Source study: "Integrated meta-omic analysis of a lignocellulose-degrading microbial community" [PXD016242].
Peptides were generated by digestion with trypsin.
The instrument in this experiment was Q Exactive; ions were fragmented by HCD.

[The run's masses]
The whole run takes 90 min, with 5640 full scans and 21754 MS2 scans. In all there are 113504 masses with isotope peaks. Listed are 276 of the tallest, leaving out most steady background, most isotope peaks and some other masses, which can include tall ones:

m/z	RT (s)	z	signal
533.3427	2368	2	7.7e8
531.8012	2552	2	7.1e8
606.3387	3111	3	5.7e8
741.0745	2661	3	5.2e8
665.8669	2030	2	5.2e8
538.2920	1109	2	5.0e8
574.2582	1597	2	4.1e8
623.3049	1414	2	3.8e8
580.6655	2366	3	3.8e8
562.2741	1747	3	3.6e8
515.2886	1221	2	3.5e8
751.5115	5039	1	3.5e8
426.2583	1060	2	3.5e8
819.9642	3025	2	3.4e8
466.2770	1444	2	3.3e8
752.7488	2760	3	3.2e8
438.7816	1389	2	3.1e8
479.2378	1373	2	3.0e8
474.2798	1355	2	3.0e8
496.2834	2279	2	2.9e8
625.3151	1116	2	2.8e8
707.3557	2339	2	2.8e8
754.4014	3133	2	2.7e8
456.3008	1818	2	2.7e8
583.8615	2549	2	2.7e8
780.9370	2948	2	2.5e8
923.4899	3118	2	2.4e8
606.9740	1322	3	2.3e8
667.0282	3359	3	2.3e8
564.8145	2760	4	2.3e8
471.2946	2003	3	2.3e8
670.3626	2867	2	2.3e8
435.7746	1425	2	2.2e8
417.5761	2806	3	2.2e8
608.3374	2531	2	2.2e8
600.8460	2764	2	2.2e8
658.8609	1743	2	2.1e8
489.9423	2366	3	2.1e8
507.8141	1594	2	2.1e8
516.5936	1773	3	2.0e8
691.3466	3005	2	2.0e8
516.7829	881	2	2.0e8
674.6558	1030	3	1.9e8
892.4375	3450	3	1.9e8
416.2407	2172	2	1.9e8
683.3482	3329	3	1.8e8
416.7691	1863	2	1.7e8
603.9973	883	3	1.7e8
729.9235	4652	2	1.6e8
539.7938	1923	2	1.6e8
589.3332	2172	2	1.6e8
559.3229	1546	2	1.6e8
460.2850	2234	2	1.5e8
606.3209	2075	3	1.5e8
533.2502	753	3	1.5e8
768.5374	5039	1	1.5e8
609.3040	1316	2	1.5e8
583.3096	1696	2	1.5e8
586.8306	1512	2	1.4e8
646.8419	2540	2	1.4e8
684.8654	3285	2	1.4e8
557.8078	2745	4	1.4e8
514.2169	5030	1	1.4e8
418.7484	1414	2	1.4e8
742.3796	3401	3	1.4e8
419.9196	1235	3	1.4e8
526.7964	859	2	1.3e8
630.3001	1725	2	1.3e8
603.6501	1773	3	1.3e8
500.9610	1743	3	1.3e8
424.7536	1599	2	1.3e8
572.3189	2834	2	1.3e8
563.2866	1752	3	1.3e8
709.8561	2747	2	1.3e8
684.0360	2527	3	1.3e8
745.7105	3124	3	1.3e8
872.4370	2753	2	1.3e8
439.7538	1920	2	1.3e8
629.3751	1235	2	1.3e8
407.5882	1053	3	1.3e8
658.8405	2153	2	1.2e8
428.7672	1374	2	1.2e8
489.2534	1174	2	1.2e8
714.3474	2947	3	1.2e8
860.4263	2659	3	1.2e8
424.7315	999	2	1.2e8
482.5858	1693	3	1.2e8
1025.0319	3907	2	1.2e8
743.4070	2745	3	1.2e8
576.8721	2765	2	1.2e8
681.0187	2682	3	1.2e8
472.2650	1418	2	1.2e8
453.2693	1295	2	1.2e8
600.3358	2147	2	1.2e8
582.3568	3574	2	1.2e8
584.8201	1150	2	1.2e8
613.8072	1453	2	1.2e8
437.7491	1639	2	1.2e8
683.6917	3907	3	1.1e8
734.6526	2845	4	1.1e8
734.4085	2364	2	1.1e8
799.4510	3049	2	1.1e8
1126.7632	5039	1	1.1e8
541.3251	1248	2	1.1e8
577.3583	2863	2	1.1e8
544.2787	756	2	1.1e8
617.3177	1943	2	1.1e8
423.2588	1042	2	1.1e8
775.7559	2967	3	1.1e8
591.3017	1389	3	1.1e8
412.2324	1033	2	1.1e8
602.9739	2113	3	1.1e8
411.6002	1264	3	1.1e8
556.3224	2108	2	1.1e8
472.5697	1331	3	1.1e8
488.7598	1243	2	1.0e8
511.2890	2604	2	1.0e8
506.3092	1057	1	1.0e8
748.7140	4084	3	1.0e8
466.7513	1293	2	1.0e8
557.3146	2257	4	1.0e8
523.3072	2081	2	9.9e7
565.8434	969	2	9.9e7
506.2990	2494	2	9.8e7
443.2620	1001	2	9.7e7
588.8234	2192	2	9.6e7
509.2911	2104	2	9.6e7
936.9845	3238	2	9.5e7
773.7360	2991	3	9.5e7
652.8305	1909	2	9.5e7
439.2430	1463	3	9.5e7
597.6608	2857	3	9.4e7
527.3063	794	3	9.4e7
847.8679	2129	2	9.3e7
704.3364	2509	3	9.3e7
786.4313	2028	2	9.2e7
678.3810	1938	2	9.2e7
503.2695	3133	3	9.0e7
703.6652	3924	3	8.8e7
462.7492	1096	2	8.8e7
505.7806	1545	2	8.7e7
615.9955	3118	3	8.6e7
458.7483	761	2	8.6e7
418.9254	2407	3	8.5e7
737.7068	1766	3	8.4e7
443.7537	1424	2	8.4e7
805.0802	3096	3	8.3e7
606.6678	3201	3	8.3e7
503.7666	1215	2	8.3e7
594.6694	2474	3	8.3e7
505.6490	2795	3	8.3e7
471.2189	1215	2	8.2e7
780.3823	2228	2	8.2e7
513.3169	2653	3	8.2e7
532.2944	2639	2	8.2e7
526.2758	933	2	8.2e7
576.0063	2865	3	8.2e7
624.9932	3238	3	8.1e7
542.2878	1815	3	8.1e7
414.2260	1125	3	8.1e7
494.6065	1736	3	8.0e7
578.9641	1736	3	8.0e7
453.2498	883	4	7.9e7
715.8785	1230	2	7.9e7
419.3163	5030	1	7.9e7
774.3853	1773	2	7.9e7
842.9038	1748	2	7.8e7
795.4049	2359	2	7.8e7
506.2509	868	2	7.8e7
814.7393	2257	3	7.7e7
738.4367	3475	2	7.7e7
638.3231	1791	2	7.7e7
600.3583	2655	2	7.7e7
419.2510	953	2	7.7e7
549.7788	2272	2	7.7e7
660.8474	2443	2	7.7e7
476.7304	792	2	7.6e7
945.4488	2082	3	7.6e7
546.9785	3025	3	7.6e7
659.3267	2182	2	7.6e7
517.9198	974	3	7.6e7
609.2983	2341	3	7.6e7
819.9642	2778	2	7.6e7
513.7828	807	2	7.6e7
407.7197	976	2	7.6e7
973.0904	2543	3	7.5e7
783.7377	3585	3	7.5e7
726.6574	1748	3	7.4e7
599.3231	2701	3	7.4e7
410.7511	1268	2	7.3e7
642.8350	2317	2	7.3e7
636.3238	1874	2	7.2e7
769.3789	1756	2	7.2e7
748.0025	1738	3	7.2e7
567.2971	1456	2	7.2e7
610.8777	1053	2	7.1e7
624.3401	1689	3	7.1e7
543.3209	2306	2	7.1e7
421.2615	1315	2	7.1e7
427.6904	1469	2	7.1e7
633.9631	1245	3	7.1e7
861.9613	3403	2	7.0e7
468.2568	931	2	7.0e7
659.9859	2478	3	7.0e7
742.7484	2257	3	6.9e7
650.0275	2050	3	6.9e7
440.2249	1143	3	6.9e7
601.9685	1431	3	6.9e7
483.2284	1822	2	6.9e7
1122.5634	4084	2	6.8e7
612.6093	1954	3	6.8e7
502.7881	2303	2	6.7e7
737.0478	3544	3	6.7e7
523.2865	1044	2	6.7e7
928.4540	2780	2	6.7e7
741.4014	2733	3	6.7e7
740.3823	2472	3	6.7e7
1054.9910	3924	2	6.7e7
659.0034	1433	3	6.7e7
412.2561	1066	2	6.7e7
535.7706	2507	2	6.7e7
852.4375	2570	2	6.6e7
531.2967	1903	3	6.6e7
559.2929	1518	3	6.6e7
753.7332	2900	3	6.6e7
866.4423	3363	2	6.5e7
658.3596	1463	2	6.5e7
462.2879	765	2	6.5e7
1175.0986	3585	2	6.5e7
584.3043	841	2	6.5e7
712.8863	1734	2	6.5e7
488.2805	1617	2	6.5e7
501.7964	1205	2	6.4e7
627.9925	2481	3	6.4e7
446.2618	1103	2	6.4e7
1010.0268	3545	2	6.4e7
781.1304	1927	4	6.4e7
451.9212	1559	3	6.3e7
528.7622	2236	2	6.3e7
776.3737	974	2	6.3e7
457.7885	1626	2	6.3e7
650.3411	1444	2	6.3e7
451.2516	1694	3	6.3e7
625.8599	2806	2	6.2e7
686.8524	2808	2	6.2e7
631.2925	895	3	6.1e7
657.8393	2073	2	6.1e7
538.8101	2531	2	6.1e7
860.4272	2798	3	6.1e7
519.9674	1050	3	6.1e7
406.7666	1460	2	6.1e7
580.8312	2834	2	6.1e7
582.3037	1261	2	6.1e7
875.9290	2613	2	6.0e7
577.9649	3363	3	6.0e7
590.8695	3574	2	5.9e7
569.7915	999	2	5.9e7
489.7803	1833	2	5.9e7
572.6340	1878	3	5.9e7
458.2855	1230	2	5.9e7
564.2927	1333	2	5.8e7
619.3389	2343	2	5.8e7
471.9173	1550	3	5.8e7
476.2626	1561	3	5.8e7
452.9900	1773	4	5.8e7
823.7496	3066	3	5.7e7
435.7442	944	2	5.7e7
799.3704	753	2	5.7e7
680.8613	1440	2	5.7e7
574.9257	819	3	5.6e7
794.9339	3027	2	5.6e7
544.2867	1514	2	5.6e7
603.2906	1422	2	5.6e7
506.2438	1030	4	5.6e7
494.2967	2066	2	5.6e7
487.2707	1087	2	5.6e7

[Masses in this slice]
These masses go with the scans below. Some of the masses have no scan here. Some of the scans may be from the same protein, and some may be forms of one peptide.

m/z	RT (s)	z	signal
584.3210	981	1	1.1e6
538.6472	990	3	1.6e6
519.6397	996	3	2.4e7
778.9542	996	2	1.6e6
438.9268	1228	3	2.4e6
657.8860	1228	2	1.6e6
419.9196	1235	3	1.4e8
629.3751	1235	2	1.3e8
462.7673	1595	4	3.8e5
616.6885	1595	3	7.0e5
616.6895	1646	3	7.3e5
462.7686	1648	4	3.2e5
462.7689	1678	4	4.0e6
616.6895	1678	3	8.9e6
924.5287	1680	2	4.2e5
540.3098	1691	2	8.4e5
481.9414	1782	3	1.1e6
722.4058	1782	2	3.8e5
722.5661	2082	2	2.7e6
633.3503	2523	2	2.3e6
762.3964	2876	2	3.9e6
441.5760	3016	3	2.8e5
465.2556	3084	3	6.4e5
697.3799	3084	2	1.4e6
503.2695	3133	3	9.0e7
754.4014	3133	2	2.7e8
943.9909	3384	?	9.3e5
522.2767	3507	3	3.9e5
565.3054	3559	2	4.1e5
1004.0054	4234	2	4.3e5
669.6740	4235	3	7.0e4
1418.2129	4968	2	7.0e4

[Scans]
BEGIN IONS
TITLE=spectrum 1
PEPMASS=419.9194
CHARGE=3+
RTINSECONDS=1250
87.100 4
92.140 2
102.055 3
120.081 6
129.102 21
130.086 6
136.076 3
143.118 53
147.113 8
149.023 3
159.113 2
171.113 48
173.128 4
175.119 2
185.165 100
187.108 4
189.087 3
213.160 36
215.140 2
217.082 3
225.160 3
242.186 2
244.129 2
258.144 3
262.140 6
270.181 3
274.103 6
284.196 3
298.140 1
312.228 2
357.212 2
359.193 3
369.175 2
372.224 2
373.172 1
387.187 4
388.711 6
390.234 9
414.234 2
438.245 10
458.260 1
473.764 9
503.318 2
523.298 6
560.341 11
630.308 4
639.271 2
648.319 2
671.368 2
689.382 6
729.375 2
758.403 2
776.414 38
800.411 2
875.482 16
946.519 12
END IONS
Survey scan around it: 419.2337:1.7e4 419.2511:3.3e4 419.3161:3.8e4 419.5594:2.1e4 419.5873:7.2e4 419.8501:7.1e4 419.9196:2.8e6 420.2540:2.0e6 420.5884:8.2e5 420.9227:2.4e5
Rank 1: VIVAVSEGIKDK
Certainty: 0.99
Peaks accounted for: immonium E at 102.06, y1-H2O at 129.10, y1-NH3 at 130.09, internal VA-CO at 143.12, y1 at 147.11, internal VA at 171.11, a2 at 185.17, y3-NH3++ at 187.11, internal SE-CO at 189.09, b2 at 213.16, internal SE at 217.08, internal IK at 242.19, y2-H2O at 244.13, internal AVS at 258.14, y2 at 262.14, internal VAV at 270.18, internal SEG at 274.10, internal IVA at 284.20, b3 at 312.23, internal IKD at 357.21, y3-H2O at 372.22, internal VSEG at 373.17, internal AVSE at 387.19, y7++ at 388.71, y3 at 390.23, internal GIKD at 414.23, y8++ at 438.25, y9++ at 473.76, y4 at 503.32, y10++ at 523.30, y5 at 560.34, y6-H2O at 671.37, y6 at 689.38, y7-H2O at 758.40, y7 at 776.41, y8 at 875.48, y9 at 946.52

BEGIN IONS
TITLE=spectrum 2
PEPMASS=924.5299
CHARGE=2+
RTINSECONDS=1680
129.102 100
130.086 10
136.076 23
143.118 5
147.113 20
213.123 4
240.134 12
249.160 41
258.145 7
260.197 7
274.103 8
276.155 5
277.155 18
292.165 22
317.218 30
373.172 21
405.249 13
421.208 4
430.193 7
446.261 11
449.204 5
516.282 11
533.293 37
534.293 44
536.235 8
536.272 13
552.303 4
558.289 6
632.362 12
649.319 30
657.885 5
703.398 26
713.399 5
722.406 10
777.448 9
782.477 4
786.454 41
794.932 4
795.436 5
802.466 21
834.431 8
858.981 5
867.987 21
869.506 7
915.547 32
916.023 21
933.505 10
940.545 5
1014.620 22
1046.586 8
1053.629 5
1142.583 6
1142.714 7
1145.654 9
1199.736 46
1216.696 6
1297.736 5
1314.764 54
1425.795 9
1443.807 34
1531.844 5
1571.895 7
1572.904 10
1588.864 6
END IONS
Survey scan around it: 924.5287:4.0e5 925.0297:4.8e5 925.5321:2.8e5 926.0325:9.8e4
Rank 1: IYKEN[Deamidated]GKVIVAVSEGIK
Certainty: 0.99
Peaks accounted for: y1-H2O at 129.10, y1-NH3 at 130.09, immonium Y at 136.08, y1 at 147.11, internal KE-H2O at 240.13, a2 at 249.16, internal KE at 258.15, y2 at 260.20, internal SEG at 274.10, b2 at 277.16, internal YK at 292.17, y3 at 317.22, internal KEN[Deamidated] at 373.17, b3 at 405.25, internal YKE at 421.21, internal KEN[Deamidated]G at 430.19, y4 at 446.26, b4-H2O at 516.28, y5 at 533.29, b4 at 534.29, internal YKEN[Deamidated] at 536.24, y6 at 632.36, b5 at 649.32, y13++ at 657.89, y7 at 703.40, y14-H2O++ at 713.40, y14++ at 722.41, y15-H2O++ at 777.45, y15++ at 786.45, b15++ at 794.93, b15++ isotope at 795.44, y8 at 802.47, b7 at 834.43, y16-H2O++ at 858.98, y16++ at 867.99, y9 at 915.55, b8 at 933.51, y10 at 1014.62, b9 at 1046.59, y11 at 1142.71, b10 at 1145.65, y12 at 1199.74, b11 at 1216.70, y13 at 1314.76, y14-H2O at 1425.80, y14 at 1443.81, b14 at 1531.84, y15 at 1571.90, y15 isotope at 1572.90, b15 at 1588.86

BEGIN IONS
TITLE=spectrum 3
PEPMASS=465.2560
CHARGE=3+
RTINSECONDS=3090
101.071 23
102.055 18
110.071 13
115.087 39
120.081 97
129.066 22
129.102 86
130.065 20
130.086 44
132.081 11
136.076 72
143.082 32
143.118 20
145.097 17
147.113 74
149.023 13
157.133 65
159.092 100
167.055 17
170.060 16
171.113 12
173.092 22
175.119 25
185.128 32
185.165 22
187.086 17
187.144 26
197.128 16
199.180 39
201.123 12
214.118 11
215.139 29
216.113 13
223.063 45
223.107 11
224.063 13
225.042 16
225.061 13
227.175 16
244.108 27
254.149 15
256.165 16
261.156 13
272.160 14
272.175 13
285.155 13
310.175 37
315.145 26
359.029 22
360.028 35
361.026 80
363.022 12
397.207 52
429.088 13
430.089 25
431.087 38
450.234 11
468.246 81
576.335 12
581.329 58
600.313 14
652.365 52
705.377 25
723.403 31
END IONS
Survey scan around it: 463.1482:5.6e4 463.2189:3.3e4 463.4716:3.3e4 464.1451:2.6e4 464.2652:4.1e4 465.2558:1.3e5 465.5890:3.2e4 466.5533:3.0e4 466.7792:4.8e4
Rank 1: AGWLTAAAALASYK
Certainty: 0.99
Peaks accounted for: a2 at 101.07, b2 at 129.07, y1-H2O at 129.10, y1-NH3 at 130.09, immonium Y at 136.08, y1 at 147.11, immonium W at 159.09, internal AAA at 214.12, internal LAS-H2O at 254.15, internal AAL at 256.17, internal LAS at 272.16, internal AAAA at 285.16, y2 at 310.18, b3 at 315.15, y3 at 397.21, y4-H2O at 450.23, y4 at 468.25, y5 at 581.33, b6 at 600.31, y6 at 652.37, y7 at 723.40

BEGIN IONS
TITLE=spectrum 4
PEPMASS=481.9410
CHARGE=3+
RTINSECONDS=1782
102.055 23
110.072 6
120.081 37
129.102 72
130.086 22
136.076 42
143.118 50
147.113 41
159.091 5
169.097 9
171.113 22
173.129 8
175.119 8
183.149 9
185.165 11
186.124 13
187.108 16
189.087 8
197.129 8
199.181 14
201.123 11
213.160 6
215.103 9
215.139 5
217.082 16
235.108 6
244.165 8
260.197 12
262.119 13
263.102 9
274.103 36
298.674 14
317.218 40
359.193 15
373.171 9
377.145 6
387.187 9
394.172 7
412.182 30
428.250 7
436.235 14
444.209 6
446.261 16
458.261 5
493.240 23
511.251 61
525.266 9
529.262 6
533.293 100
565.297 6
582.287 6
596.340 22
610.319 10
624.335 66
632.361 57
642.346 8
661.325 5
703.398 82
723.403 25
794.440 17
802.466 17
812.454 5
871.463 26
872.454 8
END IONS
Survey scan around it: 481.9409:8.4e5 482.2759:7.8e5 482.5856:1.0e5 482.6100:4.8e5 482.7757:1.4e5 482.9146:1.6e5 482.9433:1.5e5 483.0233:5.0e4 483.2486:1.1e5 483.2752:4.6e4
Relative to scan 2, this peptide measures about 404.24 Da lighter. The peaks in common include that scan's y1, y2, y3, y4, y5, y6, y7 and y8. Shifted by that mass: scan 2's b8 to 529.26 (b5 here), b9 to 642.35 (b6 here), b11 to 812.45 (b8 here).
Rank 1: EN[Deamidated]GKVIVAVSEGIK
Certainty: 0.95
Peaks accounted for: a1 at 102.06, y1-H2O at 129.10, y1-NH3 at 130.09, internal VA-CO at 143.12, y1 at 147.11, internal VS-H2O at 169.10, internal VA at 171.11, internal VI-CO at 185.17, internal GK at 186.12, internal VS at 187.11, internal VI at 213.16, a2 at 217.08, y2 at 260.20, a3 at 274.10, y3 at 317.22, internal VSEG at 373.17, internal AVSE at 387.19, b4-H2O at 412.18, y4-H2O at 428.25, y4 at 446.26, b5-H2O at 511.25, b5 at 529.26, y5 at 533.29, b6-H2O at 624.34, y6 at 632.36, b6 at 642.35, y7 at 703.40, b7-H2O at 723.40, b8-H2O at 794.44, y8 at 802.47, b8 at 812.45

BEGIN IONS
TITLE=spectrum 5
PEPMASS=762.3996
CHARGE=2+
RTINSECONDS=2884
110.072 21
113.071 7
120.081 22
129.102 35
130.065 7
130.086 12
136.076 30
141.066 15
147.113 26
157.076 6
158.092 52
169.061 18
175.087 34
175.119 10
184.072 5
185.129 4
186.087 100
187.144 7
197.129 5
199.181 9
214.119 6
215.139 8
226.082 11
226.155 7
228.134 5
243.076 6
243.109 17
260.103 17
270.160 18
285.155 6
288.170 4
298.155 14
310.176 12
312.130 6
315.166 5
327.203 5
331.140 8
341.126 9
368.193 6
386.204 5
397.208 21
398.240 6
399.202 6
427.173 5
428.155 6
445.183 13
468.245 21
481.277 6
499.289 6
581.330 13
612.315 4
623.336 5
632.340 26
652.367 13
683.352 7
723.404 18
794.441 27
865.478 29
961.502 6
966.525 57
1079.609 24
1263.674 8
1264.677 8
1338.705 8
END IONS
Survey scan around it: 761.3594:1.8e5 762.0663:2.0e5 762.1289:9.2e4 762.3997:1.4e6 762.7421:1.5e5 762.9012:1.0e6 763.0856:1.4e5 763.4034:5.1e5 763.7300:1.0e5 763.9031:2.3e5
Relative to scan 3, the neutral mass is about 130.04 Da heavier. Recurring here: that scan's y1, y2, y3, y4, y5, y6 and y7. Moved by the same mass: scan 3's b3 to 445.18 (b4 here).
Rank 1: NAGW[Oxidation]LTAAAALASYK
Certainty: 0.90
Peaks accounted for: y1-H2O at 129.10, y1-NH3 at 130.09, immonium Y at 136.08, y1 at 147.11, a2 at 158.09, b2-NH3 at 169.06, internal AL at 185.13, b2 at 186.09, internal LT-CO at 187.14, internal LT-H2O at 197.13, internal AAA at 214.12, internal LT at 215.14, b3-NH3 at 226.08, b3 at 243.11, internal GW[Oxidation] at 260.10, internal AAAA at 285.16, y2 at 310.18, internal TAAA at 315.17, internal AAAL at 327.20, internal AGW[Oxidation] at 331.14, y3 at 397.21, b4-H2O at 427.17, b4-NH3 at 428.16, b4 at 445.18, y4 at 468.25, y5 at 581.33, y12-H2O++ at 632.34, y6 at 652.37, y7 at 723.40, y8 at 794.44, y9 at 865.48, y10 at 966.53, y11 at 1079.61, y12-H2O at 1263.67, y12-H2O isotope at 1264.68, y13 at 1338.71

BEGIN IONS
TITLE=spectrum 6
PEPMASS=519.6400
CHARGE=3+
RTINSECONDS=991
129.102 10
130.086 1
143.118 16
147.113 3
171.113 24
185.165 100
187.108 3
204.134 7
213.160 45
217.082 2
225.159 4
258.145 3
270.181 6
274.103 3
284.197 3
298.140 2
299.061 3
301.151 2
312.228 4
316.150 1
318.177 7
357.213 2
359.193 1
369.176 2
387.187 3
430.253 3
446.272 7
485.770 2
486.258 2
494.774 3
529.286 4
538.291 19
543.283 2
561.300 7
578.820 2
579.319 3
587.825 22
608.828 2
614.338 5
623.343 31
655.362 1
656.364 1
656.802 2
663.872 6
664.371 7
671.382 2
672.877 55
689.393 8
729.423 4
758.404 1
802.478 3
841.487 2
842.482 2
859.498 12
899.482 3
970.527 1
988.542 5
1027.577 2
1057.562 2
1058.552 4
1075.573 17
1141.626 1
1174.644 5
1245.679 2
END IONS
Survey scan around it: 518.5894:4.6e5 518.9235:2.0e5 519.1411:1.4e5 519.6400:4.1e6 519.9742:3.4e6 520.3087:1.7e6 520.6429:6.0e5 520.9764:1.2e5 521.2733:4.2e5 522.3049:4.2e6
Relative to scan 1, the neutral mass is about 299.16 Da heavier. Recurring here: scan 1's b2, b3 and y1. Shifted by that mass: that scan's y2 to 561.30 (y5 here), y3 to 689.39 (y6 here), y4 to 802.48 (y7 here), y5 to 859.50 (y8 here), y6 to 988.54 (y9 here).
Rank 1: VIVAVSEGIKDKNGK
Certainty: 0.99
Peaks accounted for: y1-H2O at 129.10, y1-NH3 at 130.09, internal VA-CO at 143.12, y1 at 147.11, internal VA at 171.11, a2 at 185.17, y2-NH3 at 187.11, y2 at 204.13, b2 at 213.16, internal SE at 217.08, internal AVS at 258.15, internal VAV at 270.18, internal SEG at 274.10, internal IVA at 284.20, internal VSE-H2O at 298.14, y3-NH3 at 301.15, b3 at 312.23, internal VSE at 316.15, y3 at 318.18, internal IKD at 357.21, internal AVSE at 387.19, y8++ at 430.25, y4 at 446.27, y9-H2O++ at 485.77, y9-NH3++ at 486.26, y9++ at 494.77, y10-H2O++ at 529.29, y10++ at 538.29, y5-H2O at 543.28, y5 at 561.30, y11-H2O++ at 578.82, y11-H2O++ isotope at 579.32, y11++ at 587.83, y12-H2O++ at 614.34, y12++ at 623.34, y13-H2O++ at 663.87, y13-H2O++ isotope at 664.37, y6-H2O at 671.38, y13++ at 672.88, y6 at 689.39, y14++ at 729.42, y7 at 802.48, y8-H2O at 841.49, y8 at 859.50, y9-H2O at 970.53, y9 at 988.54, y10-H2O at 1057.56, y10-NH3 at 1058.55, y10 at 1075.57, y11 at 1174.64, y12 at 1245.68

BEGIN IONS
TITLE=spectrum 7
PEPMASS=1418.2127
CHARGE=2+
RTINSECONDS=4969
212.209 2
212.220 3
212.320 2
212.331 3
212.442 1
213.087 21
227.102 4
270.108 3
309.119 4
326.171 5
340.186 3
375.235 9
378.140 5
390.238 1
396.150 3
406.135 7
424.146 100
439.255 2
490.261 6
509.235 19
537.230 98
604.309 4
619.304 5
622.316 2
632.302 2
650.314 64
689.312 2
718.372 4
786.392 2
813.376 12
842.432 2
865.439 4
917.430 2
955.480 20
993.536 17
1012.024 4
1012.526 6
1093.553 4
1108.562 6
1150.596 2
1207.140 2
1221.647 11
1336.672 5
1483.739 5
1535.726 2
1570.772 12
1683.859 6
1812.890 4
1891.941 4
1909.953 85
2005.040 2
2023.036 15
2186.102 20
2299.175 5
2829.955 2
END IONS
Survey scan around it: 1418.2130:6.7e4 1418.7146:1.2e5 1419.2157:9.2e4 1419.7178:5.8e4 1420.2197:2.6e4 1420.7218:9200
Rank 1: GN[Ammonia-loss]GPDLIYLPELSFDIDKFVEDVTR
Certainty: 0.70
Peaks accounted for: internal PD at 213.09, internal PE at 227.10, internal GPD at 270.11, b4 at 309.12, internal PDL at 326.17, internal LPE at 340.19, y3 at 375.24, internal LIY at 390.24, a5 at 396.15, b5-H2O at 406.14, b5 at 424.15, internal PDLI at 439.26, y4 at 490.26, a6 at 509.24, b6 at 537.23, y5 at 619.30, a7 at 622.32, b7-H2O at 632.30, b7 at 650.31, internal PELSFD at 689.31, y6 at 718.37, b8 at 813.38, y14++ at 842.43, y7 at 865.44, y16++ at 955.48, y8 at 993.54, y17++ at 1012.02, y17++ isotope at 1012.53, y18++ at 1093.55, y9 at 1108.56, y10 at 1221.65, y11 at 1336.67, y12 at 1483.74, y13 at 1570.77, y14 at 1683.86, y15 at 1812.89, y16-H2O at 1891.94, y16 at 1909.95, y17-H2O at 2005.04, y17 at 2023.04, y18 at 2186.10, y19 at 2299.18

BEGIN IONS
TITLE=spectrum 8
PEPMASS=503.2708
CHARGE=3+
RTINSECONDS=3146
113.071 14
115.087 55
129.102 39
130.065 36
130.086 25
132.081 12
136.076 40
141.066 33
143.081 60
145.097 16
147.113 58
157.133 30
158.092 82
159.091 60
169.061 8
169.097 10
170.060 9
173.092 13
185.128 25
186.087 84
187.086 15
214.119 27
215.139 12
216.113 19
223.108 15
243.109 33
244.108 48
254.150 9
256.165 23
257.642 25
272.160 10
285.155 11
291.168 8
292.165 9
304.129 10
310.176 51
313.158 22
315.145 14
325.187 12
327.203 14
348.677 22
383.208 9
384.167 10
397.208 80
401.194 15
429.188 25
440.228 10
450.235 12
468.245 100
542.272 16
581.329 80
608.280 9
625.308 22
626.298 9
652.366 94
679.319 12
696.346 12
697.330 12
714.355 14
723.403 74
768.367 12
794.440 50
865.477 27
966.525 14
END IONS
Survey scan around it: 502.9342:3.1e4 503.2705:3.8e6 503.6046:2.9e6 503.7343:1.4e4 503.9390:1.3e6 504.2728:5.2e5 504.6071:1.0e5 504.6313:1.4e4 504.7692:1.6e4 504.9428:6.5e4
Compared with scan 5, this peptide measures about 15.99 Da lighter. Recurring here: scan 5's y3, y4, y5, y6, y7, y8, y9 and y10. Moved by the same mass: that scan's b4 to 429.19.
Rank 1: NAGWLTAAAALASYK
Certainty: 0.99
Peaks accounted for: internal AA-CO at 115.09, y1-H2O at 129.10, y1-NH3 at 130.09, immonium Y at 136.08, internal AA at 143.08, internal TA-CO at 145.10, y1 at 147.11, internal AL-CO at 157.13, a2 at 158.09, immonium W at 159.09, b2-NH3 at 169.06, internal TA at 173.09, internal AL at 185.13, b2 at 186.09, internal AAA at 214.12, internal LT at 215.14, internal GW-CO at 216.11, b3 at 243.11, internal GW at 244.11, internal LAS-H2O at 254.15, internal AAL at 256.17, internal LAS at 272.16, internal AAAA at 285.16, y5++ at 291.17, y2-H2O at 292.17, y2 at 310.18, internal AGW at 315.15, internal AAAL at 327.20, y3 at 397.21, a4 at 401.19, b4 at 429.19, y4-H2O at 450.24, y4 at 468.25, b5 at 542.27, y5 at 581.33, b6-H2O at 625.31, b6-NH3 at 626.30, y6 at 652.37, b7-H2O at 696.35, b7-NH3 at 697.33, b7 at 714.36, y7 at 723.40, b8-NH3 at 768.37, y8 at 794.44, y9 at 865.48, y10 at 966.53

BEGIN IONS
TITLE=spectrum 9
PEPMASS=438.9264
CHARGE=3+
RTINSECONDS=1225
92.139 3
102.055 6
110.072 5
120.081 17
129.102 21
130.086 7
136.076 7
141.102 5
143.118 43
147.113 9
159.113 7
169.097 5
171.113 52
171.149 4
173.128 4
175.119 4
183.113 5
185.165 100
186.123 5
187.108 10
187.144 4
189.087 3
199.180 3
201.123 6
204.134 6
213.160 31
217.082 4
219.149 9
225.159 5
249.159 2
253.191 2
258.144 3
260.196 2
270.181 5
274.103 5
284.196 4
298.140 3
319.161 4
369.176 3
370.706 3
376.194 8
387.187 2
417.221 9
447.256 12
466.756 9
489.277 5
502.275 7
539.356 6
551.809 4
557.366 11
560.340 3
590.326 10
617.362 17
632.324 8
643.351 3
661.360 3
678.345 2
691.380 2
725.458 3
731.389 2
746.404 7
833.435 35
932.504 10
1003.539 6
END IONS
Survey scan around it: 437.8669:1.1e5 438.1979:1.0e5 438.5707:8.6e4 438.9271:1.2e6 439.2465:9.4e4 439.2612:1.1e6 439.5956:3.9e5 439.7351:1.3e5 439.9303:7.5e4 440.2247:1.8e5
Rank 1: VIVAVSEGIKD[Carbamidomethyl]K
Certainty: 0.40
Could also be: VIVAVSEGIK[Carbamidomethyl]DK, 0.20; VIVAVSEGIKDK[Carbamidomethyl], 0.10
Peaks accounted for (best match): immonium E at 102.06, y1-H2O at 129.10, y1-NH3 at 130.09, internal VA-CO at 143.12, y1 at 147.11, internal VS-CO at 159.11, internal VS-H2O at 169.10, internal VA at 171.11, a2 at 185.17, internal VS at 187.11, internal SE-CO at 189.09, b2 at 213.16, internal SE at 217.08, internal AVS at 258.14, internal VAV at 270.18, internal SEG at 274.10, internal IVA at 284.20, y2 at 319.16, internal AVSE at 387.19, y7++ at 417.22, y3 at 447.26, y8++ at 466.76, y9++ at 502.28, y10++ at 551.81, y4 at 560.34, y5 at 617.36, y6 at 746.40, y7 at 833.44, y8 at 932.50, y9 at 1003.54

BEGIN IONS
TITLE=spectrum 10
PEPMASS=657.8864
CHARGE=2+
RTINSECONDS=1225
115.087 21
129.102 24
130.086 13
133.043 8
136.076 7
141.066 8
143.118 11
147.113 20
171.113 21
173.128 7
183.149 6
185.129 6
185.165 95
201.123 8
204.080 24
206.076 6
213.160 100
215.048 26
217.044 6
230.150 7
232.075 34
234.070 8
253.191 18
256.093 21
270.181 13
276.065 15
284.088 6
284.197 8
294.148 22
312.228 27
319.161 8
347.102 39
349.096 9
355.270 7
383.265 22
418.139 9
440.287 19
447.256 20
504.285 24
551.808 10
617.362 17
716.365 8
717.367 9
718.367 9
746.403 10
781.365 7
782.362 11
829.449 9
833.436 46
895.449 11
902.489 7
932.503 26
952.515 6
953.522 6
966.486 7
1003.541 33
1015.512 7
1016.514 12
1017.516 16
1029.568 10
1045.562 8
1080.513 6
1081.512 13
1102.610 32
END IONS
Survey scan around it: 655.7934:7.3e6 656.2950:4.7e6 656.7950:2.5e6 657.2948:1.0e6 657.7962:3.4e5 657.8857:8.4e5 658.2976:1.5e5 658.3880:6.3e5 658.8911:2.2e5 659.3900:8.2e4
Against scan 1, this peptide measures about 57.02 Da heavier. The peaks in common include that scan's b2, b3 and y1. Shifted by that mass: scan 1's y2 to 319.16, y3 to 447.26, y5 to 617.36, y6 to 746.40, y7 to 833.44.
Rank 1: VIVAVSEGIKD[Carbamidomethyl]K
Certainty: 0.60
Could also be: VIVAVSEGIK[Carbamidomethyl]DK, 0.15
Peaks accounted for (best match): y1-H2O at 129.10, y1-NH3 at 130.09, internal VA-CO at 143.12, y1 at 147.11, internal VA at 171.11, a2 at 185.17, b2 at 213.16, internal VAV at 270.18, internal IVA at 284.20, b3 at 312.23, y2 at 319.16, a4 at 355.27, b4 at 383.27, y3 at 447.26, y10++ at 551.81, y5 at 617.36, y6 at 746.40, y7 at 833.44, y8 at 932.50, y9 at 1003.54, y10 at 1102.61

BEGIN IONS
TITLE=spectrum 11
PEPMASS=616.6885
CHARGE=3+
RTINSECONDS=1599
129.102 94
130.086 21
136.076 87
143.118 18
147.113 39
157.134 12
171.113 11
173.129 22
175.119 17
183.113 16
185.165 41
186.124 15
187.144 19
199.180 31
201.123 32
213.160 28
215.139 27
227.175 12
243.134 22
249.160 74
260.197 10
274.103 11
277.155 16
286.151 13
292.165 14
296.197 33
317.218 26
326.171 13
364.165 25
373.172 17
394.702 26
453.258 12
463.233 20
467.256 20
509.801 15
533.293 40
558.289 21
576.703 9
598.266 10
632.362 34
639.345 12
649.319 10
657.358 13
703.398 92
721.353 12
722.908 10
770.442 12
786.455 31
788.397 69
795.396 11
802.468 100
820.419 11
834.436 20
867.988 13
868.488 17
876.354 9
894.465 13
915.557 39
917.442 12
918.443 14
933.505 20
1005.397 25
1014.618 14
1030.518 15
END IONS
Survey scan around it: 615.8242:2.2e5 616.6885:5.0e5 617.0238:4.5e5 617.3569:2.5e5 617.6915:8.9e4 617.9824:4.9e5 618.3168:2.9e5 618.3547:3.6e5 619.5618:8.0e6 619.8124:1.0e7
Same neutral mass as scan 2, at another charge. The peaks in common include scan 2's y5, y6, y7, y8, y9, y10, y15++ and y16++.
Rank 1: IYKEN[Deamidated]GKVIVAVSEGIK
Certainty: 0.95
Peaks accounted for: y1-H2O at 129.10, y1-NH3 at 130.09, immonium Y at 136.08, internal VA-CO at 143.12, y1 at 147.11, internal VA at 171.11, internal VI-CO at 185.17, internal GK at 186.12, internal VI at 213.16, a2 at 249.16, y2 at 260.20, internal SEG at 274.10, b2 at 277.16, internal YK at 292.17, y3 at 317.22, internal KEN[Deamidated] at 373.17, b8++ at 467.26, y5 at 533.29, y6 at 632.36, b5 at 649.32, y7 at 703.40, y15++ at 786.46, y8 at 802.47, b7 at 834.44, y16++ at 867.99, y16++ isotope at 868.49, y9 at 915.56, b8 at 933.51, y10 at 1014.62

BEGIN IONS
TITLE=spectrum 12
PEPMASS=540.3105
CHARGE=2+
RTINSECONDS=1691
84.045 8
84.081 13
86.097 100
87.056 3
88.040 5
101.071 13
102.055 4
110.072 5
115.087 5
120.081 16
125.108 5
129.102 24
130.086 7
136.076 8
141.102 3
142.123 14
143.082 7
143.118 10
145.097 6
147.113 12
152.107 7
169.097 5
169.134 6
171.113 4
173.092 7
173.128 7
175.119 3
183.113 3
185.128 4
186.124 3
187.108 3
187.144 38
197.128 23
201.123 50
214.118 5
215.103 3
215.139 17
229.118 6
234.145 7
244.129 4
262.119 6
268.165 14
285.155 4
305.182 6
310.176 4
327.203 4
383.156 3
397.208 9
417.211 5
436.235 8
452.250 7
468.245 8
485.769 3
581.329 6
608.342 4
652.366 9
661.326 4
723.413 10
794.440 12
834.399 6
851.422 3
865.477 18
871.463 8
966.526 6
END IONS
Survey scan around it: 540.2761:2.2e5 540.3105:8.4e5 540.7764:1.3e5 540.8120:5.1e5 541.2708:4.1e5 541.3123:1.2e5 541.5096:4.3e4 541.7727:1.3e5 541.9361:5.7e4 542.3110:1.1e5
Relative to scan 3, this peptide measures about 314.14 Da lighter. Recurring here: that scan's y1, y2, y3, y4, y5 and y6.
Rank 1: LTAAAALASYK
Certainty: 0.99
Peaks accounted for: immonium K-NH3 at 84.08, immonium L/I at 86.10, internal AA-CO at 115.09, y1-H2O at 129.10, y1-NH3 at 130.09, immonium Y at 136.08, internal AA at 143.08, internal TA-CO at 145.10, y1 at 147.11, internal TA at 173.09, internal AL at 185.13, a2 at 187.14, b2-H2O at 197.13, internal AAA at 214.12, b2 at 215.14, internal TAA at 244.13, b3-H2O at 268.17, internal AAAA at 285.16, y2 at 310.18, internal AAAL at 327.20, y3 at 397.21, y4 at 468.25, y5 at 581.33, y6 at 652.37, y8 at 794.44, y9 at 865.48, y10 at 966.53

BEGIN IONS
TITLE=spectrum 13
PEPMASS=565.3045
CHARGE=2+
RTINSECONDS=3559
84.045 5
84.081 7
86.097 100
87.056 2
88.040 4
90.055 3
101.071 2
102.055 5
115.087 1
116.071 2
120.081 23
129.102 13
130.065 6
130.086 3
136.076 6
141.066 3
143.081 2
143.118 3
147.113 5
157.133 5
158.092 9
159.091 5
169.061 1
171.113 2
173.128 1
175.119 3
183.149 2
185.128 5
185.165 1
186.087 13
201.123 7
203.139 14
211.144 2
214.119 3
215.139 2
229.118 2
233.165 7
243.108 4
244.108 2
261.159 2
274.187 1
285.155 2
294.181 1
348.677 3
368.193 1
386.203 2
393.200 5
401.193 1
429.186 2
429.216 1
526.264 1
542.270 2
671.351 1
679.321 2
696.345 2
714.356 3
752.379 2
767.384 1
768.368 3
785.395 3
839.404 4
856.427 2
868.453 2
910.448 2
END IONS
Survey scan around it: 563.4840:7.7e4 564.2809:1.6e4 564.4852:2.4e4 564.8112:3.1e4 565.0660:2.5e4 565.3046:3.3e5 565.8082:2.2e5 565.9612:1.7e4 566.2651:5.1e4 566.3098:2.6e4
Compared with scan 8, the neutral mass is about 378.20 Da lighter. Shared peaks include scan 8's b2, b3, b4, b5 and b7. Shifted by that mass: scan 8's y5 to 203.14 (y2 here).
Rank 1: NAGWLTAAAALA
Certainty: 0.99
Peaks accounted for: immonium L/I at 86.10, a1 at 87.06, y1 at 90.06, internal AA-CO at 115.09, internal AA at 143.08, a2 at 158.09, immonium W at 159.09, b2-NH3 at 169.06, y2-H2O at 185.13, b2 at 186.09, y2 at 203.14, internal AAA at 214.12, internal LT at 215.14, b3 at 243.11, internal GW at 244.11, internal AAAA at 285.16, a4 at 401.19, b4 at 429.19, b5 at 542.27, b7-H2O at 696.35, b7 at 714.36, b8-H2O at 767.38, b8-NH3 at 768.37, b8 at 785.40, b9-NH3 at 839.40, b9 at 856.43, b10-NH3 at 910.45

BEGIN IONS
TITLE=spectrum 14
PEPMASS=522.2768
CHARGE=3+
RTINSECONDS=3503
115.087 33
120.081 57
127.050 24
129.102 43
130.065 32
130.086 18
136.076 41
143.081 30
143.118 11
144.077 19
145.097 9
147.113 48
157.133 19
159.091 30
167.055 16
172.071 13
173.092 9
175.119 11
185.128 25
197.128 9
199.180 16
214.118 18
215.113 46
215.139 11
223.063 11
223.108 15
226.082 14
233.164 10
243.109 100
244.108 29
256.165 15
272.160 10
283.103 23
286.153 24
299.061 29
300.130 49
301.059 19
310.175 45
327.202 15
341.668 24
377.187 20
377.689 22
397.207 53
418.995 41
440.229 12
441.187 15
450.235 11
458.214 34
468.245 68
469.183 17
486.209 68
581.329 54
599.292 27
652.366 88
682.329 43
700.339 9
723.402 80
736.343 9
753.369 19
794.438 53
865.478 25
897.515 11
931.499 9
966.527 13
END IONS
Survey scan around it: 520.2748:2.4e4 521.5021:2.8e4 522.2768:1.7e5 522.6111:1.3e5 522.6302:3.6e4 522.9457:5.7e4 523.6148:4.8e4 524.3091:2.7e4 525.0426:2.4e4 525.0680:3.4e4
Compared with scan 8, this peptide measures about 57.02 Da heavier. Shared peaks include that scan's y3, y4, y5, y6, y7, y8, y9 and y10. Moved by the same mass: that scan's b2 to 243.11, b3 to 300.13, b4 to 486.21, b5 to 599.29.
Rank 1: [Carbamidomethyl]-NAGWLTAAAALASYK
Certainty: 0.75
Peaks accounted for: internal AA-CO at 115.09, y1-H2O at 129.10, y1-NH3 at 130.09, immonium Y at 136.08, internal AA at 143.08, a1 at 144.08, internal TA-CO at 145.10, y1 at 147.11, internal AL-CO at 157.13, immonium W at 159.09, b1 at 172.07, internal TA at 173.09, internal AL at 185.13, internal LT-H2O at 197.13, internal AAA at 214.12, a2 at 215.11, internal LT at 215.14, b2-NH3 at 226.08, b2 at 243.11, internal GW at 244.11, internal AAL at 256.17, internal LAS at 272.16, b3-NH3 at 283.10, b3 at 300.13, y2 at 310.18, internal AAAL at 327.20, y3 at 397.21, y4-H2O at 450.24, a4 at 458.21, y4 at 468.25, b4-NH3 at 469.18, b4 at 486.21, y5 at 581.33, b5 at 599.29, y6 at 652.37, b6-H2O at 682.33, b6 at 700.34, y7 at 723.40, b7-H2O at 753.37, y8 at 794.44, y9 at 865.48, y10 at 966.53

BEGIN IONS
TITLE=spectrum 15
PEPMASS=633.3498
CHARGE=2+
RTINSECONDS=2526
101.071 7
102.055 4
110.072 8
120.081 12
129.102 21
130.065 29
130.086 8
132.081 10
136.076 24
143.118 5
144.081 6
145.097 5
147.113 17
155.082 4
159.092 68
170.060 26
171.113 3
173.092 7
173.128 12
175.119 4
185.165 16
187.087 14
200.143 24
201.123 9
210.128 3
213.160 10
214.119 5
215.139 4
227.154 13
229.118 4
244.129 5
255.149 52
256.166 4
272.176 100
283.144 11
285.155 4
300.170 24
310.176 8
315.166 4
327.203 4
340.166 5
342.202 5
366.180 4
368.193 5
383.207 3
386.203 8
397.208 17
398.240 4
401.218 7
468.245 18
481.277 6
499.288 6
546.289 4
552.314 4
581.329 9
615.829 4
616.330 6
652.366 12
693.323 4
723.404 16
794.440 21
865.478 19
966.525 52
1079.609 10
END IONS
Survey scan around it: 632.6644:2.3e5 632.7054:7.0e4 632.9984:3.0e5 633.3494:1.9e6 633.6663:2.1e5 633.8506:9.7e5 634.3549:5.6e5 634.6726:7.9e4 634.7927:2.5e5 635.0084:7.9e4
Relative to scan 3, this peptide measures about 128.06 Da lighter. Shared peaks include that scan's y1, y2, y3, y4, y5, y6 and y7.
Rank 1: WLTAAAALASYK
Certainty: 0.99
Peaks accounted for: y1-H2O at 129.10, y1-NH3 at 130.09, immonium Y at 136.08, internal TA-CO at 145.10, y1 at 147.11, internal TA-H2O at 155.08, immonium W at 159.09, internal TA at 173.09, internal AAA at 214.12, internal LT at 215.14, internal TAA at 244.13, internal AAL at 256.17, a2 at 272.18, internal AAAA at 285.16, b2 at 300.17, y2 at 310.18, internal TAAA at 315.17, internal AAAL at 327.20, b3-H2O at 383.21, y3 at 397.21, b3 at 401.22, y4 at 468.25, y5 at 581.33, y6 at 652.37, y7 at 723.40, y8 at 794.44, y9 at 865.48, y10 at 966.53, y11 at 1079.61

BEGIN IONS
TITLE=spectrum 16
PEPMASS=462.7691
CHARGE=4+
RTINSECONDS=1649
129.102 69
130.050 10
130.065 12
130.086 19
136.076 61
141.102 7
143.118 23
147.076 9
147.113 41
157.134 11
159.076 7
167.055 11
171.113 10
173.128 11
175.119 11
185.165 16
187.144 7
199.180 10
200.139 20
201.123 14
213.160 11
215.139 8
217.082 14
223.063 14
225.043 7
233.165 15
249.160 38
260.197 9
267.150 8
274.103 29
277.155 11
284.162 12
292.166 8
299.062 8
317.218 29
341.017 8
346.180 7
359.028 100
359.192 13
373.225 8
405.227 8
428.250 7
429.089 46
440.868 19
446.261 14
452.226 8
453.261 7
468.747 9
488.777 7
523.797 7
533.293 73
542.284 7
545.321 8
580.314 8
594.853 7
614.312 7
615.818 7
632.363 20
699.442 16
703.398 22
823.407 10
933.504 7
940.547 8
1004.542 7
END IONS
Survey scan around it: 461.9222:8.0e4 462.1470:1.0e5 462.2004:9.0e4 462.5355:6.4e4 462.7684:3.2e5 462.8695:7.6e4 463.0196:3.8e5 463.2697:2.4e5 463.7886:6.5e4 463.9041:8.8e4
The same neutral mass as scan 2, in a different charge state. Recurring here: scan 2's b8, y1, y2, y3, y4, y5, y6 and y7.
Rank 1: IYKEN[Deamidated]GKVIVAVSEGIK
Certainty: 0.85
Peaks accounted for: y1-H2O at 129.10, y1-NH3 at 130.09, immonium Y at 136.08, y1 at 147.11, a2 at 249.16, y2 at 260.20, y5++ at 267.15, internal SEG at 274.10, b2 at 277.16, y3 at 317.22, y4-H2O at 428.25, y4 at 446.26, b9++ at 523.80, y5 at 533.29, y6 at 632.36, y7 at 703.40, b8 at 933.50

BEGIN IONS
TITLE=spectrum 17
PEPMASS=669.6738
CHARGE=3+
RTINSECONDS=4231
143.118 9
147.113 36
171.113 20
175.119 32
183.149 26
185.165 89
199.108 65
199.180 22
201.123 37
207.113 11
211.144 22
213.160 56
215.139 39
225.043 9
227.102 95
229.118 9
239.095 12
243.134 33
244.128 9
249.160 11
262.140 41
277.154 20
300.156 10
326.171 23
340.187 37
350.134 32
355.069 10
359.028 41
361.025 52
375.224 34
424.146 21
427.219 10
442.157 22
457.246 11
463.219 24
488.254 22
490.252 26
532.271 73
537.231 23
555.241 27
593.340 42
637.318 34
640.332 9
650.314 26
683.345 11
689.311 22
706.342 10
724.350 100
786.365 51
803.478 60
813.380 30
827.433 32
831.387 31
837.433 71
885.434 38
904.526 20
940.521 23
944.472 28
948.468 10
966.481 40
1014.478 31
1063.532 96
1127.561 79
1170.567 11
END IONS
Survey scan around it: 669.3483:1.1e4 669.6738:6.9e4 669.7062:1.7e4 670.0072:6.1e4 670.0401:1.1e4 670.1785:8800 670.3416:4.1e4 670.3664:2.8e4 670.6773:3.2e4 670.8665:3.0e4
Rank 1: GN[Deamidated]GPDLIYLPELSFDIDK
Certainty: 0.95
Peaks accounted for: y1 at 147.11, y2-H2O at 244.13, y2 at 262.14, internal PDL at 326.17, internal LPE at 340.19, internal SFD at 350.13, y3 at 375.22, b5-H2O at 424.15, internal PELS at 427.22, b5 at 442.16, internal LSFD at 463.22, y4 at 490.25, y9++ at 532.27, b6-H2O at 537.23, b6 at 555.24, y5 at 637.32, b7-H2O at 650.31, internal PELSFD at 689.31, y6-H2O at 706.34, y6 at 724.35, b8-H2O at 813.38, b8 at 831.39, y7 at 837.43, b9 at 944.47, y8-H2O at 948.47, y8 at 966.48, y9 at 1063.53, b11 at 1170.57

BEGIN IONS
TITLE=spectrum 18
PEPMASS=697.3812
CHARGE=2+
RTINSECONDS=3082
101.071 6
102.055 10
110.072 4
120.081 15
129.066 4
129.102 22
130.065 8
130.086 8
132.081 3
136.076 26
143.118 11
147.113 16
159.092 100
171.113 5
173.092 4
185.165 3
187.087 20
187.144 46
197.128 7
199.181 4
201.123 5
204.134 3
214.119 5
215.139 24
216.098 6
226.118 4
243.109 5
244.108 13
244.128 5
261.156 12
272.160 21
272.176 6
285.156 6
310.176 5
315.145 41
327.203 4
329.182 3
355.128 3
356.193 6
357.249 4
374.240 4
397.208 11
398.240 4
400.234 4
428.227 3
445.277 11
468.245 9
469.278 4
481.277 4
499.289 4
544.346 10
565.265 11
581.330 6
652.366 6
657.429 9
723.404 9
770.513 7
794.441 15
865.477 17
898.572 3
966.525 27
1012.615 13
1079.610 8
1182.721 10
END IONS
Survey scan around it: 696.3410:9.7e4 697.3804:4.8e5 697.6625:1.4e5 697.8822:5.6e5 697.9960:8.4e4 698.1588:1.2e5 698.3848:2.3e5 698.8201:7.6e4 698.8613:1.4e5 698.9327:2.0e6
The same neutral mass as scan 3, at another charge and at about the same time. The peaks in common include that scan's b3, y1, y2, y3, y4, y5, y6 and y7.
Rank 1: AGWLTAAAALASYK
Certainty: 0.99
Peaks accounted for: a2 at 101.07, b2 at 129.07, y1-H2O at 129.10, y1-NH3 at 130.09, immonium Y at 136.08, y1 at 147.11, immonium W at 159.09, internal TA at 173.09, internal LT-CO at 187.14, internal LT-H2O at 197.13, internal AAA at 214.12, internal LT at 215.14, internal TAA-H2O at 226.12, internal GW at 244.11, internal TAA at 244.13, internal LAS at 272.16, internal AAAA at 285.16, y2 at 310.18, b3 at 315.15, internal AAAL at 327.20, y3 at 397.21, a4 at 400.23, b4 at 428.23, y4 at 468.25, y5 at 581.33, y6 at 652.37, y7 at 723.40, y8 at 794.44, y9 at 865.48, y10 at 966.53, y11 at 1079.61

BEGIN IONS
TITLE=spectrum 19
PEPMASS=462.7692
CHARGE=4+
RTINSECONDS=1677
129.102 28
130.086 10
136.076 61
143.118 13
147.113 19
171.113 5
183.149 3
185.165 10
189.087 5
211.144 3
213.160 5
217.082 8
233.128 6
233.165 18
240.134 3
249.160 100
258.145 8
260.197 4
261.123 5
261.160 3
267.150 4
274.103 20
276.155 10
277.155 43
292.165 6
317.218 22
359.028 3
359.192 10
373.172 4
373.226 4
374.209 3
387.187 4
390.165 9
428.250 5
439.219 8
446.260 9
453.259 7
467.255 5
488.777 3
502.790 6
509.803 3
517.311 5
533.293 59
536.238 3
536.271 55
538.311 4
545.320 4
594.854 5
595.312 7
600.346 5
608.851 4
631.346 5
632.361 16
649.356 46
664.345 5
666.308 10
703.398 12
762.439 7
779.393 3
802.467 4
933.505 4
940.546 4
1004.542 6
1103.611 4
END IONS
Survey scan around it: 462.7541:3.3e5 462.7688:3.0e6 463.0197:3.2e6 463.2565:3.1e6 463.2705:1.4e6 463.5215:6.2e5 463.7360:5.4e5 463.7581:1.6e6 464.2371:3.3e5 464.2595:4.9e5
The same precursor as scan 16 and at about the same time. The peaks in common include that scan's y1, y2, y3, y4, y5, y5++, y6 and y7.
Rank 1: IYKEN[Deamidated]GKVIVAVSEGIK
Certainty: 0.90
Peaks accounted for: y1-H2O at 129.10, y1-NH3 at 130.09, immonium Y at 136.08, internal VA-CO at 143.12, y1 at 147.11, internal VA at 171.11, internal VI-CO at 185.17, internal SE-CO at 189.09, internal VI at 213.16, internal SE at 217.08, a2 at 249.16, y5-H2O++ at 258.15, y2 at 260.20, y5++ at 267.15, internal SEG at 274.10, b2 at 277.16, internal YK at 292.17, y3 at 317.22, internal KEN[Deamidated] at 373.17, internal AVSE at 387.19, y4-H2O at 428.25, y4 at 446.26, b8++ at 467.26, y5 at 533.29, internal YKEN[Deamidated] at 536.24, b11++ at 608.85, y6 at 632.36, y7 at 703.40, y8 at 802.47, b8 at 933.51

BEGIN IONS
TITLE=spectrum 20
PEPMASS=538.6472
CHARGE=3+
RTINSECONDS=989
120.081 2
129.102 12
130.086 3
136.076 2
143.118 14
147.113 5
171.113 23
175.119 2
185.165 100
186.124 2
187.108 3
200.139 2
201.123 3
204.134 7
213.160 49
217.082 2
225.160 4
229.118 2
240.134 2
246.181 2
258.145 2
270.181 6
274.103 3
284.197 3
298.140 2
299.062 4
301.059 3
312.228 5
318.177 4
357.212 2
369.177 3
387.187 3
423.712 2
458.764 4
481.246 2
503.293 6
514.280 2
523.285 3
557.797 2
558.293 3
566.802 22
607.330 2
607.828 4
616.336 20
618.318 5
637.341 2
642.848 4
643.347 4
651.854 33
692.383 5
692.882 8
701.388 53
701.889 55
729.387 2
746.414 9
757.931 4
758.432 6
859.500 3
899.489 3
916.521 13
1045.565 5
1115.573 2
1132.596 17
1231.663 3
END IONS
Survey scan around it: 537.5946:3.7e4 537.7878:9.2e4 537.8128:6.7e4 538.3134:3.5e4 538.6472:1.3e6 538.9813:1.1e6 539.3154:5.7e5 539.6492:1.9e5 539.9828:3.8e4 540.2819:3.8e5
Against scan 6, this peptide measures about 57.02 Da heavier. Shared peaks include scan 6's b2, b3, y1, y2 and y3. Moved by the same mass: scan 6's y4 to 503.29, y5 to 618.32, y6 to 746.41, y7 to 859.50, y8 to 916.52.
Rank 1: VIVAVSEGIKDK[Carbamidomethyl]NGK
Certainty: 0.75
Peaks accounted for: y1-H2O at 129.10, y1-NH3 at 130.09, internal VA-CO at 143.12, y1 at 147.11, internal VA at 171.11, a2 at 185.17, y2-H2O at 186.12, y2-NH3 at 187.11, y2 at 204.13, b2 at 213.16, internal SE at 217.08, internal AVS-H2O at 240.13, internal AVS at 258.15, internal VAV at 270.18, internal SEG at 274.10, internal IVA at 284.20, b3 at 312.23, y3 at 318.18, internal IKD at 357.21, internal AVSE at 387.19, y8++ at 458.76, y4 at 503.29, y9-H2O++ at 514.28, y9++ at 523.29, y10-H2O++ at 557.80, y10-NH3++ at 558.29, y10++ at 566.80, y11-H2O++ at 607.33, y11-NH3++ at 607.83, y11++ at 616.34, y5 at 618.32, y12-H2O++ at 642.85, y12-NH3++ at 643.35, y12++ at 651.85, y13-H2O++ at 692.38, y13-NH3++ at 692.88, y13++ at 701.39, y13++ isotope at 701.89, y6-NH3 at 729.39, y6 at 746.41, y14++ at 757.93, y14++ isotope at 758.43, y7 at 859.50, y8-NH3 at 899.49, y8 at 916.52, y9 at 1045.57, y10-NH3 at 1115.57, y10 at 1132.60, y11 at 1231.66

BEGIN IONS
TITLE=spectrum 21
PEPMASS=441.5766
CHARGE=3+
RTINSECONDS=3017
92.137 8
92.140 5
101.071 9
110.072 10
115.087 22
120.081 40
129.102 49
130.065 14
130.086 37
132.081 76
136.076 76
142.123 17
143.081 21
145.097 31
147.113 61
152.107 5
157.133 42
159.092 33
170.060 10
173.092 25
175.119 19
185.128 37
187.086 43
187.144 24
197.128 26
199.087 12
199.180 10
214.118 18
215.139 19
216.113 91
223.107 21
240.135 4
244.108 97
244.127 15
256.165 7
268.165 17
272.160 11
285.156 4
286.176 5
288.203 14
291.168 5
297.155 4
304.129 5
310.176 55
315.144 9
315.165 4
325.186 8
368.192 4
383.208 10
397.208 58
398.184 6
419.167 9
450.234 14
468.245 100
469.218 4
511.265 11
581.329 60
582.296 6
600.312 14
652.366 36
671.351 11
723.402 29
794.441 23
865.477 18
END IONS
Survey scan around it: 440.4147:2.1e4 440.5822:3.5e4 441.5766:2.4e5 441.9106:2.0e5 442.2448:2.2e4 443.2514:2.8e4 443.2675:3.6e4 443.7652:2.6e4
Against scan 15, the neutral mass is about 57.02 Da heavier. Recurring here: scan 15's y2, y3, y4, y5, y6, y7, y8 and y9.
Rank 1: GWLTAAAALASYK
Certainty: 0.99
Peaks accounted for: internal AA-CO at 115.09, y1-H2O at 129.10, y1-NH3 at 130.09, immonium Y at 136.08, internal AA at 143.08, internal TA-CO at 145.10, y1 at 147.11, internal AL-CO at 157.13, immonium W at 159.09, internal TA at 173.09, internal AL at 185.13, internal LT-CO at 187.14, internal LT-H2O at 197.13, internal AAA at 214.12, internal LT at 215.14, a2 at 216.11, b2 at 244.11, internal TAA at 244.13, internal AAL at 256.17, internal LTA-H2O at 268.17, internal LAS at 272.16, internal AAAA at 285.16, internal LTA at 286.18, y5++ at 291.17, y2 at 310.18, internal TAAA at 315.17, y3 at 397.21, y4-H2O at 450.23, y4 at 468.25, b5-H2O at 511.27, y5 at 581.33, b6 at 600.31, y6 at 652.37, b7 at 671.35, y7 at 723.40, y8 at 794.44, y9 at 865.48

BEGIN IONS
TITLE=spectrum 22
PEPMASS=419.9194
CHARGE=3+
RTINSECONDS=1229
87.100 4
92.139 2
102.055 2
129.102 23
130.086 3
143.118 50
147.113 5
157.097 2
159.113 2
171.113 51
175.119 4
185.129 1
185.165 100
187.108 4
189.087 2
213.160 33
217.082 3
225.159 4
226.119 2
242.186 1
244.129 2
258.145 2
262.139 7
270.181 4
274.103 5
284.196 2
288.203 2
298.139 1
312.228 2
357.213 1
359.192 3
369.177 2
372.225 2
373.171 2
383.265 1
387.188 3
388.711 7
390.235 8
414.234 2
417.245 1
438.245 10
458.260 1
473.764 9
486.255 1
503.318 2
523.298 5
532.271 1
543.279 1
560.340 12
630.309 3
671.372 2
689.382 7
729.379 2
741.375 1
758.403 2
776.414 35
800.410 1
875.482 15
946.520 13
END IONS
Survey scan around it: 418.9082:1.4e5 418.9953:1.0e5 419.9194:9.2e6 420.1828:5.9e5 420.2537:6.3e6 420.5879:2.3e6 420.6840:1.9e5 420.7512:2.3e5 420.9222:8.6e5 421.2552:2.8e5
The same precursor as scan 1 and at about the same time. Shared peaks include scan 1's y6, y7, y7++, y8, y8++, y9, y9++ and y10++.
Rank 1: VIVAVSEGIKDK
Certainty: 0.99
Peaks accounted for: immonium E at 102.06, y1-H2O at 129.10, y1-NH3 at 130.09, internal VA-CO at 143.12, y1 at 147.11, internal VA at 171.11, a2 at 185.17, y3-NH3++ at 187.11, internal SE-CO at 189.09, b2 at 213.16, internal SE at 217.08, internal IK at 242.19, y2-H2O at 244.13, internal AVS at 258.15, y2 at 262.14, internal VAV at 270.18, internal SEG at 274.10, internal IVA at 284.20, b3 at 312.23, internal IKD at 357.21, y3-H2O at 372.23, internal VSEG at 373.17, b4 at 383.27, internal AVSE at 387.19, y7++ at 388.71, y3 at 390.24, internal GIKD at 414.23, y8++ at 438.25, y9++ at 473.76, y4 at 503.32, y10++ at 523.30, y5 at 560.34, y6-H2O at 671.37, y6 at 689.38, y7-H2O at 758.40, y7 at 776.41, y8 at 875.48, y9 at 946.52

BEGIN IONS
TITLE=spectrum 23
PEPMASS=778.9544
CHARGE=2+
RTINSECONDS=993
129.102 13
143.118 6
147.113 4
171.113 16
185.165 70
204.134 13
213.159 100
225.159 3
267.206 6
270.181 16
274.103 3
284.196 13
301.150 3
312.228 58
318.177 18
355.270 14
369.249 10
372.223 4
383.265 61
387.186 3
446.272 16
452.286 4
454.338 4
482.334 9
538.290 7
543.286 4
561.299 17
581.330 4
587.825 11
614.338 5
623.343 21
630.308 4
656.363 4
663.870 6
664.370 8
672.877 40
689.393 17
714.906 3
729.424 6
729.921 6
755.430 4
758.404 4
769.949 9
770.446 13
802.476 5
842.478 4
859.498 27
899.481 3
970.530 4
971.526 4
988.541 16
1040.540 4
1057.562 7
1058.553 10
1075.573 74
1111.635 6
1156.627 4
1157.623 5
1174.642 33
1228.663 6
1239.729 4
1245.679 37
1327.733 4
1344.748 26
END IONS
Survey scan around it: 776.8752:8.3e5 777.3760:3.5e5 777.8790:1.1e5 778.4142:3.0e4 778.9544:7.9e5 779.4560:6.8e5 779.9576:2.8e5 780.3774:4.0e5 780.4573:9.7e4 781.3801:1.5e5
The same neutral mass as scan 6, at another charge and at about the same time. Shared peaks include that scan's y10, y10++, y11, y11++, y12, y12++, y13++ and y14++.
Rank 1: VIVAVSEGIKDKNGK
Certainty: 0.99
Peaks accounted for: y1-H2O at 129.10, internal VA-CO at 143.12, y1 at 147.11, internal VA at 171.11, a2 at 185.17, y2 at 204.13, b2 at 213.16, internal VAV at 270.18, internal SEG at 274.10, internal IVA at 284.20, y3-NH3 at 301.15, b3 at 312.23, y3 at 318.18, a4 at 355.27, internal KDK at 372.22, b4 at 383.27, internal AVSE at 387.19, y4 at 446.27, a5 at 454.34, b5 at 482.33, y10++ at 538.29, y5-H2O at 543.29, y5 at 561.30, y11++ at 587.83, y12-H2O++ at 614.34, y12++ at 623.34, y13-H2O++ at 663.87, y13-NH3++ at 664.37, y13++ at 672.88, y6 at 689.39, y14++ at 729.42, y14++ isotope at 729.92, b8 at 755.43, p-H2O++ at 769.95, p-NH3++ at 770.45, y7 at 802.48, y8-NH3 at 842.48, y8 at 859.50, y9-H2O at 970.53, y9-H2O isotope at 971.53, y9 at 988.54, y10-H2O at 1057.56, y10-NH3 at 1058.55, y10 at 1075.57, b11 at 1111.64, y11-H2O at 1156.63, y11-NH3 at 1157.62, y11 at 1174.64, y12-NH3 at 1228.66, b12 at 1239.73, y12 at 1245.68, y13 at 1344.75

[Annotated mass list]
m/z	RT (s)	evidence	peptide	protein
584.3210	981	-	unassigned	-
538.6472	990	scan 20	VIVAVSEGIKDK[Carbamidomethyl]NGK (uncertain)	pfp, if the peptide is right
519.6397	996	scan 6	VIVAVSEGIKDKNGK	pfp
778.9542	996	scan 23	VIVAVSEGIKDKNGK	pfp
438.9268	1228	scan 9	VIVAVSEGIKD[Carbamidomethyl]K (only a guess)	pfp, if the peptide is right
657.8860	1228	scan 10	VIVAVSEGIKD[Carbamidomethyl]K (uncertain)	pfp, if the peptide is right
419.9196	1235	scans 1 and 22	VIVAVSEGIKDK	pfp
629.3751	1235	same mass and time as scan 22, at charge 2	VIVAVSEGIKDK	pfp
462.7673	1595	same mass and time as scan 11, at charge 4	IYKEN[Deamidated]GKVIVAVSEGIK	pfp
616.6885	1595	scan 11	IYKEN[Deamidated]GKVIVAVSEGIK	pfp
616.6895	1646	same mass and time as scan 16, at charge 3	IYKEN[Deamidated]GKVIVAVSEGIK	pfp
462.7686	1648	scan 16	IYKEN[Deamidated]GKVIVAVSEGIK	pfp
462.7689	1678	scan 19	IYKEN[Deamidated]GKVIVAVSEGIK	pfp
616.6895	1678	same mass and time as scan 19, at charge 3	IYKEN[Deamidated]GKVIVAVSEGIK	pfp
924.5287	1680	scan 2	IYKEN[Deamidated]GKVIVAVSEGIK	pfp
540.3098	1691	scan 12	LTAAAALASYK	pfp
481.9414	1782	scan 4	EN[Deamidated]GKVIVAVSEGIK	pfp
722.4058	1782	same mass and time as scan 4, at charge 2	EN[Deamidated]GKVIVAVSEGIK	pfp
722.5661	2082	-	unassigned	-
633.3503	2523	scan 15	WLTAAAALASYK	pfp
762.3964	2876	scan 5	NAGW[Oxidation]LTAAAALASYK	pfp
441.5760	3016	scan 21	GWLTAAAALASYK	pfp
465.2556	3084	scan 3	AGWLTAAAALASYK	pfp
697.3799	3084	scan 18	AGWLTAAAALASYK	pfp
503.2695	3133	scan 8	NAGWLTAAAALASYK	pfp
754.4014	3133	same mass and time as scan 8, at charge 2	NAGWLTAAAALASYK	pfp
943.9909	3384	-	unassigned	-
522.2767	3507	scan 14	[Carbamidomethyl]-NAGWLTAAAALASYK (uncertain)	pfp, if the peptide is right
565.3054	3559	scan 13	NAGWLTAAAALA	pfp
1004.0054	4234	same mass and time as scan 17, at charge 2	GN[Deamidated]GPDLIYLPELSFDIDK	pfp
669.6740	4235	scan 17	GN[Deamidated]GPDLIYLPELSFDIDK	pfp
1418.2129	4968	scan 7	GN[Ammonia-loss]GPDLIYLPELSFDIDKFVEDVTR (uncertain)	pfp, if the peptide is right

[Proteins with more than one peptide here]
- Scans 1, 2, 3, 4, 5, 6, 8, 11, 12, 13, 15, 16, 17, 18, 19, 21, 22 and 23: 11 peptides of Pyrophosphate--fructose 6-phosphate 1-phosphotransferase (pfp, A3DCA6, Acetivibrio thermocellus). These scans cover residues 192-224 and 232-253 of its 415 residues. Scans 7, 9, 10, 14 and 20 may belong here too.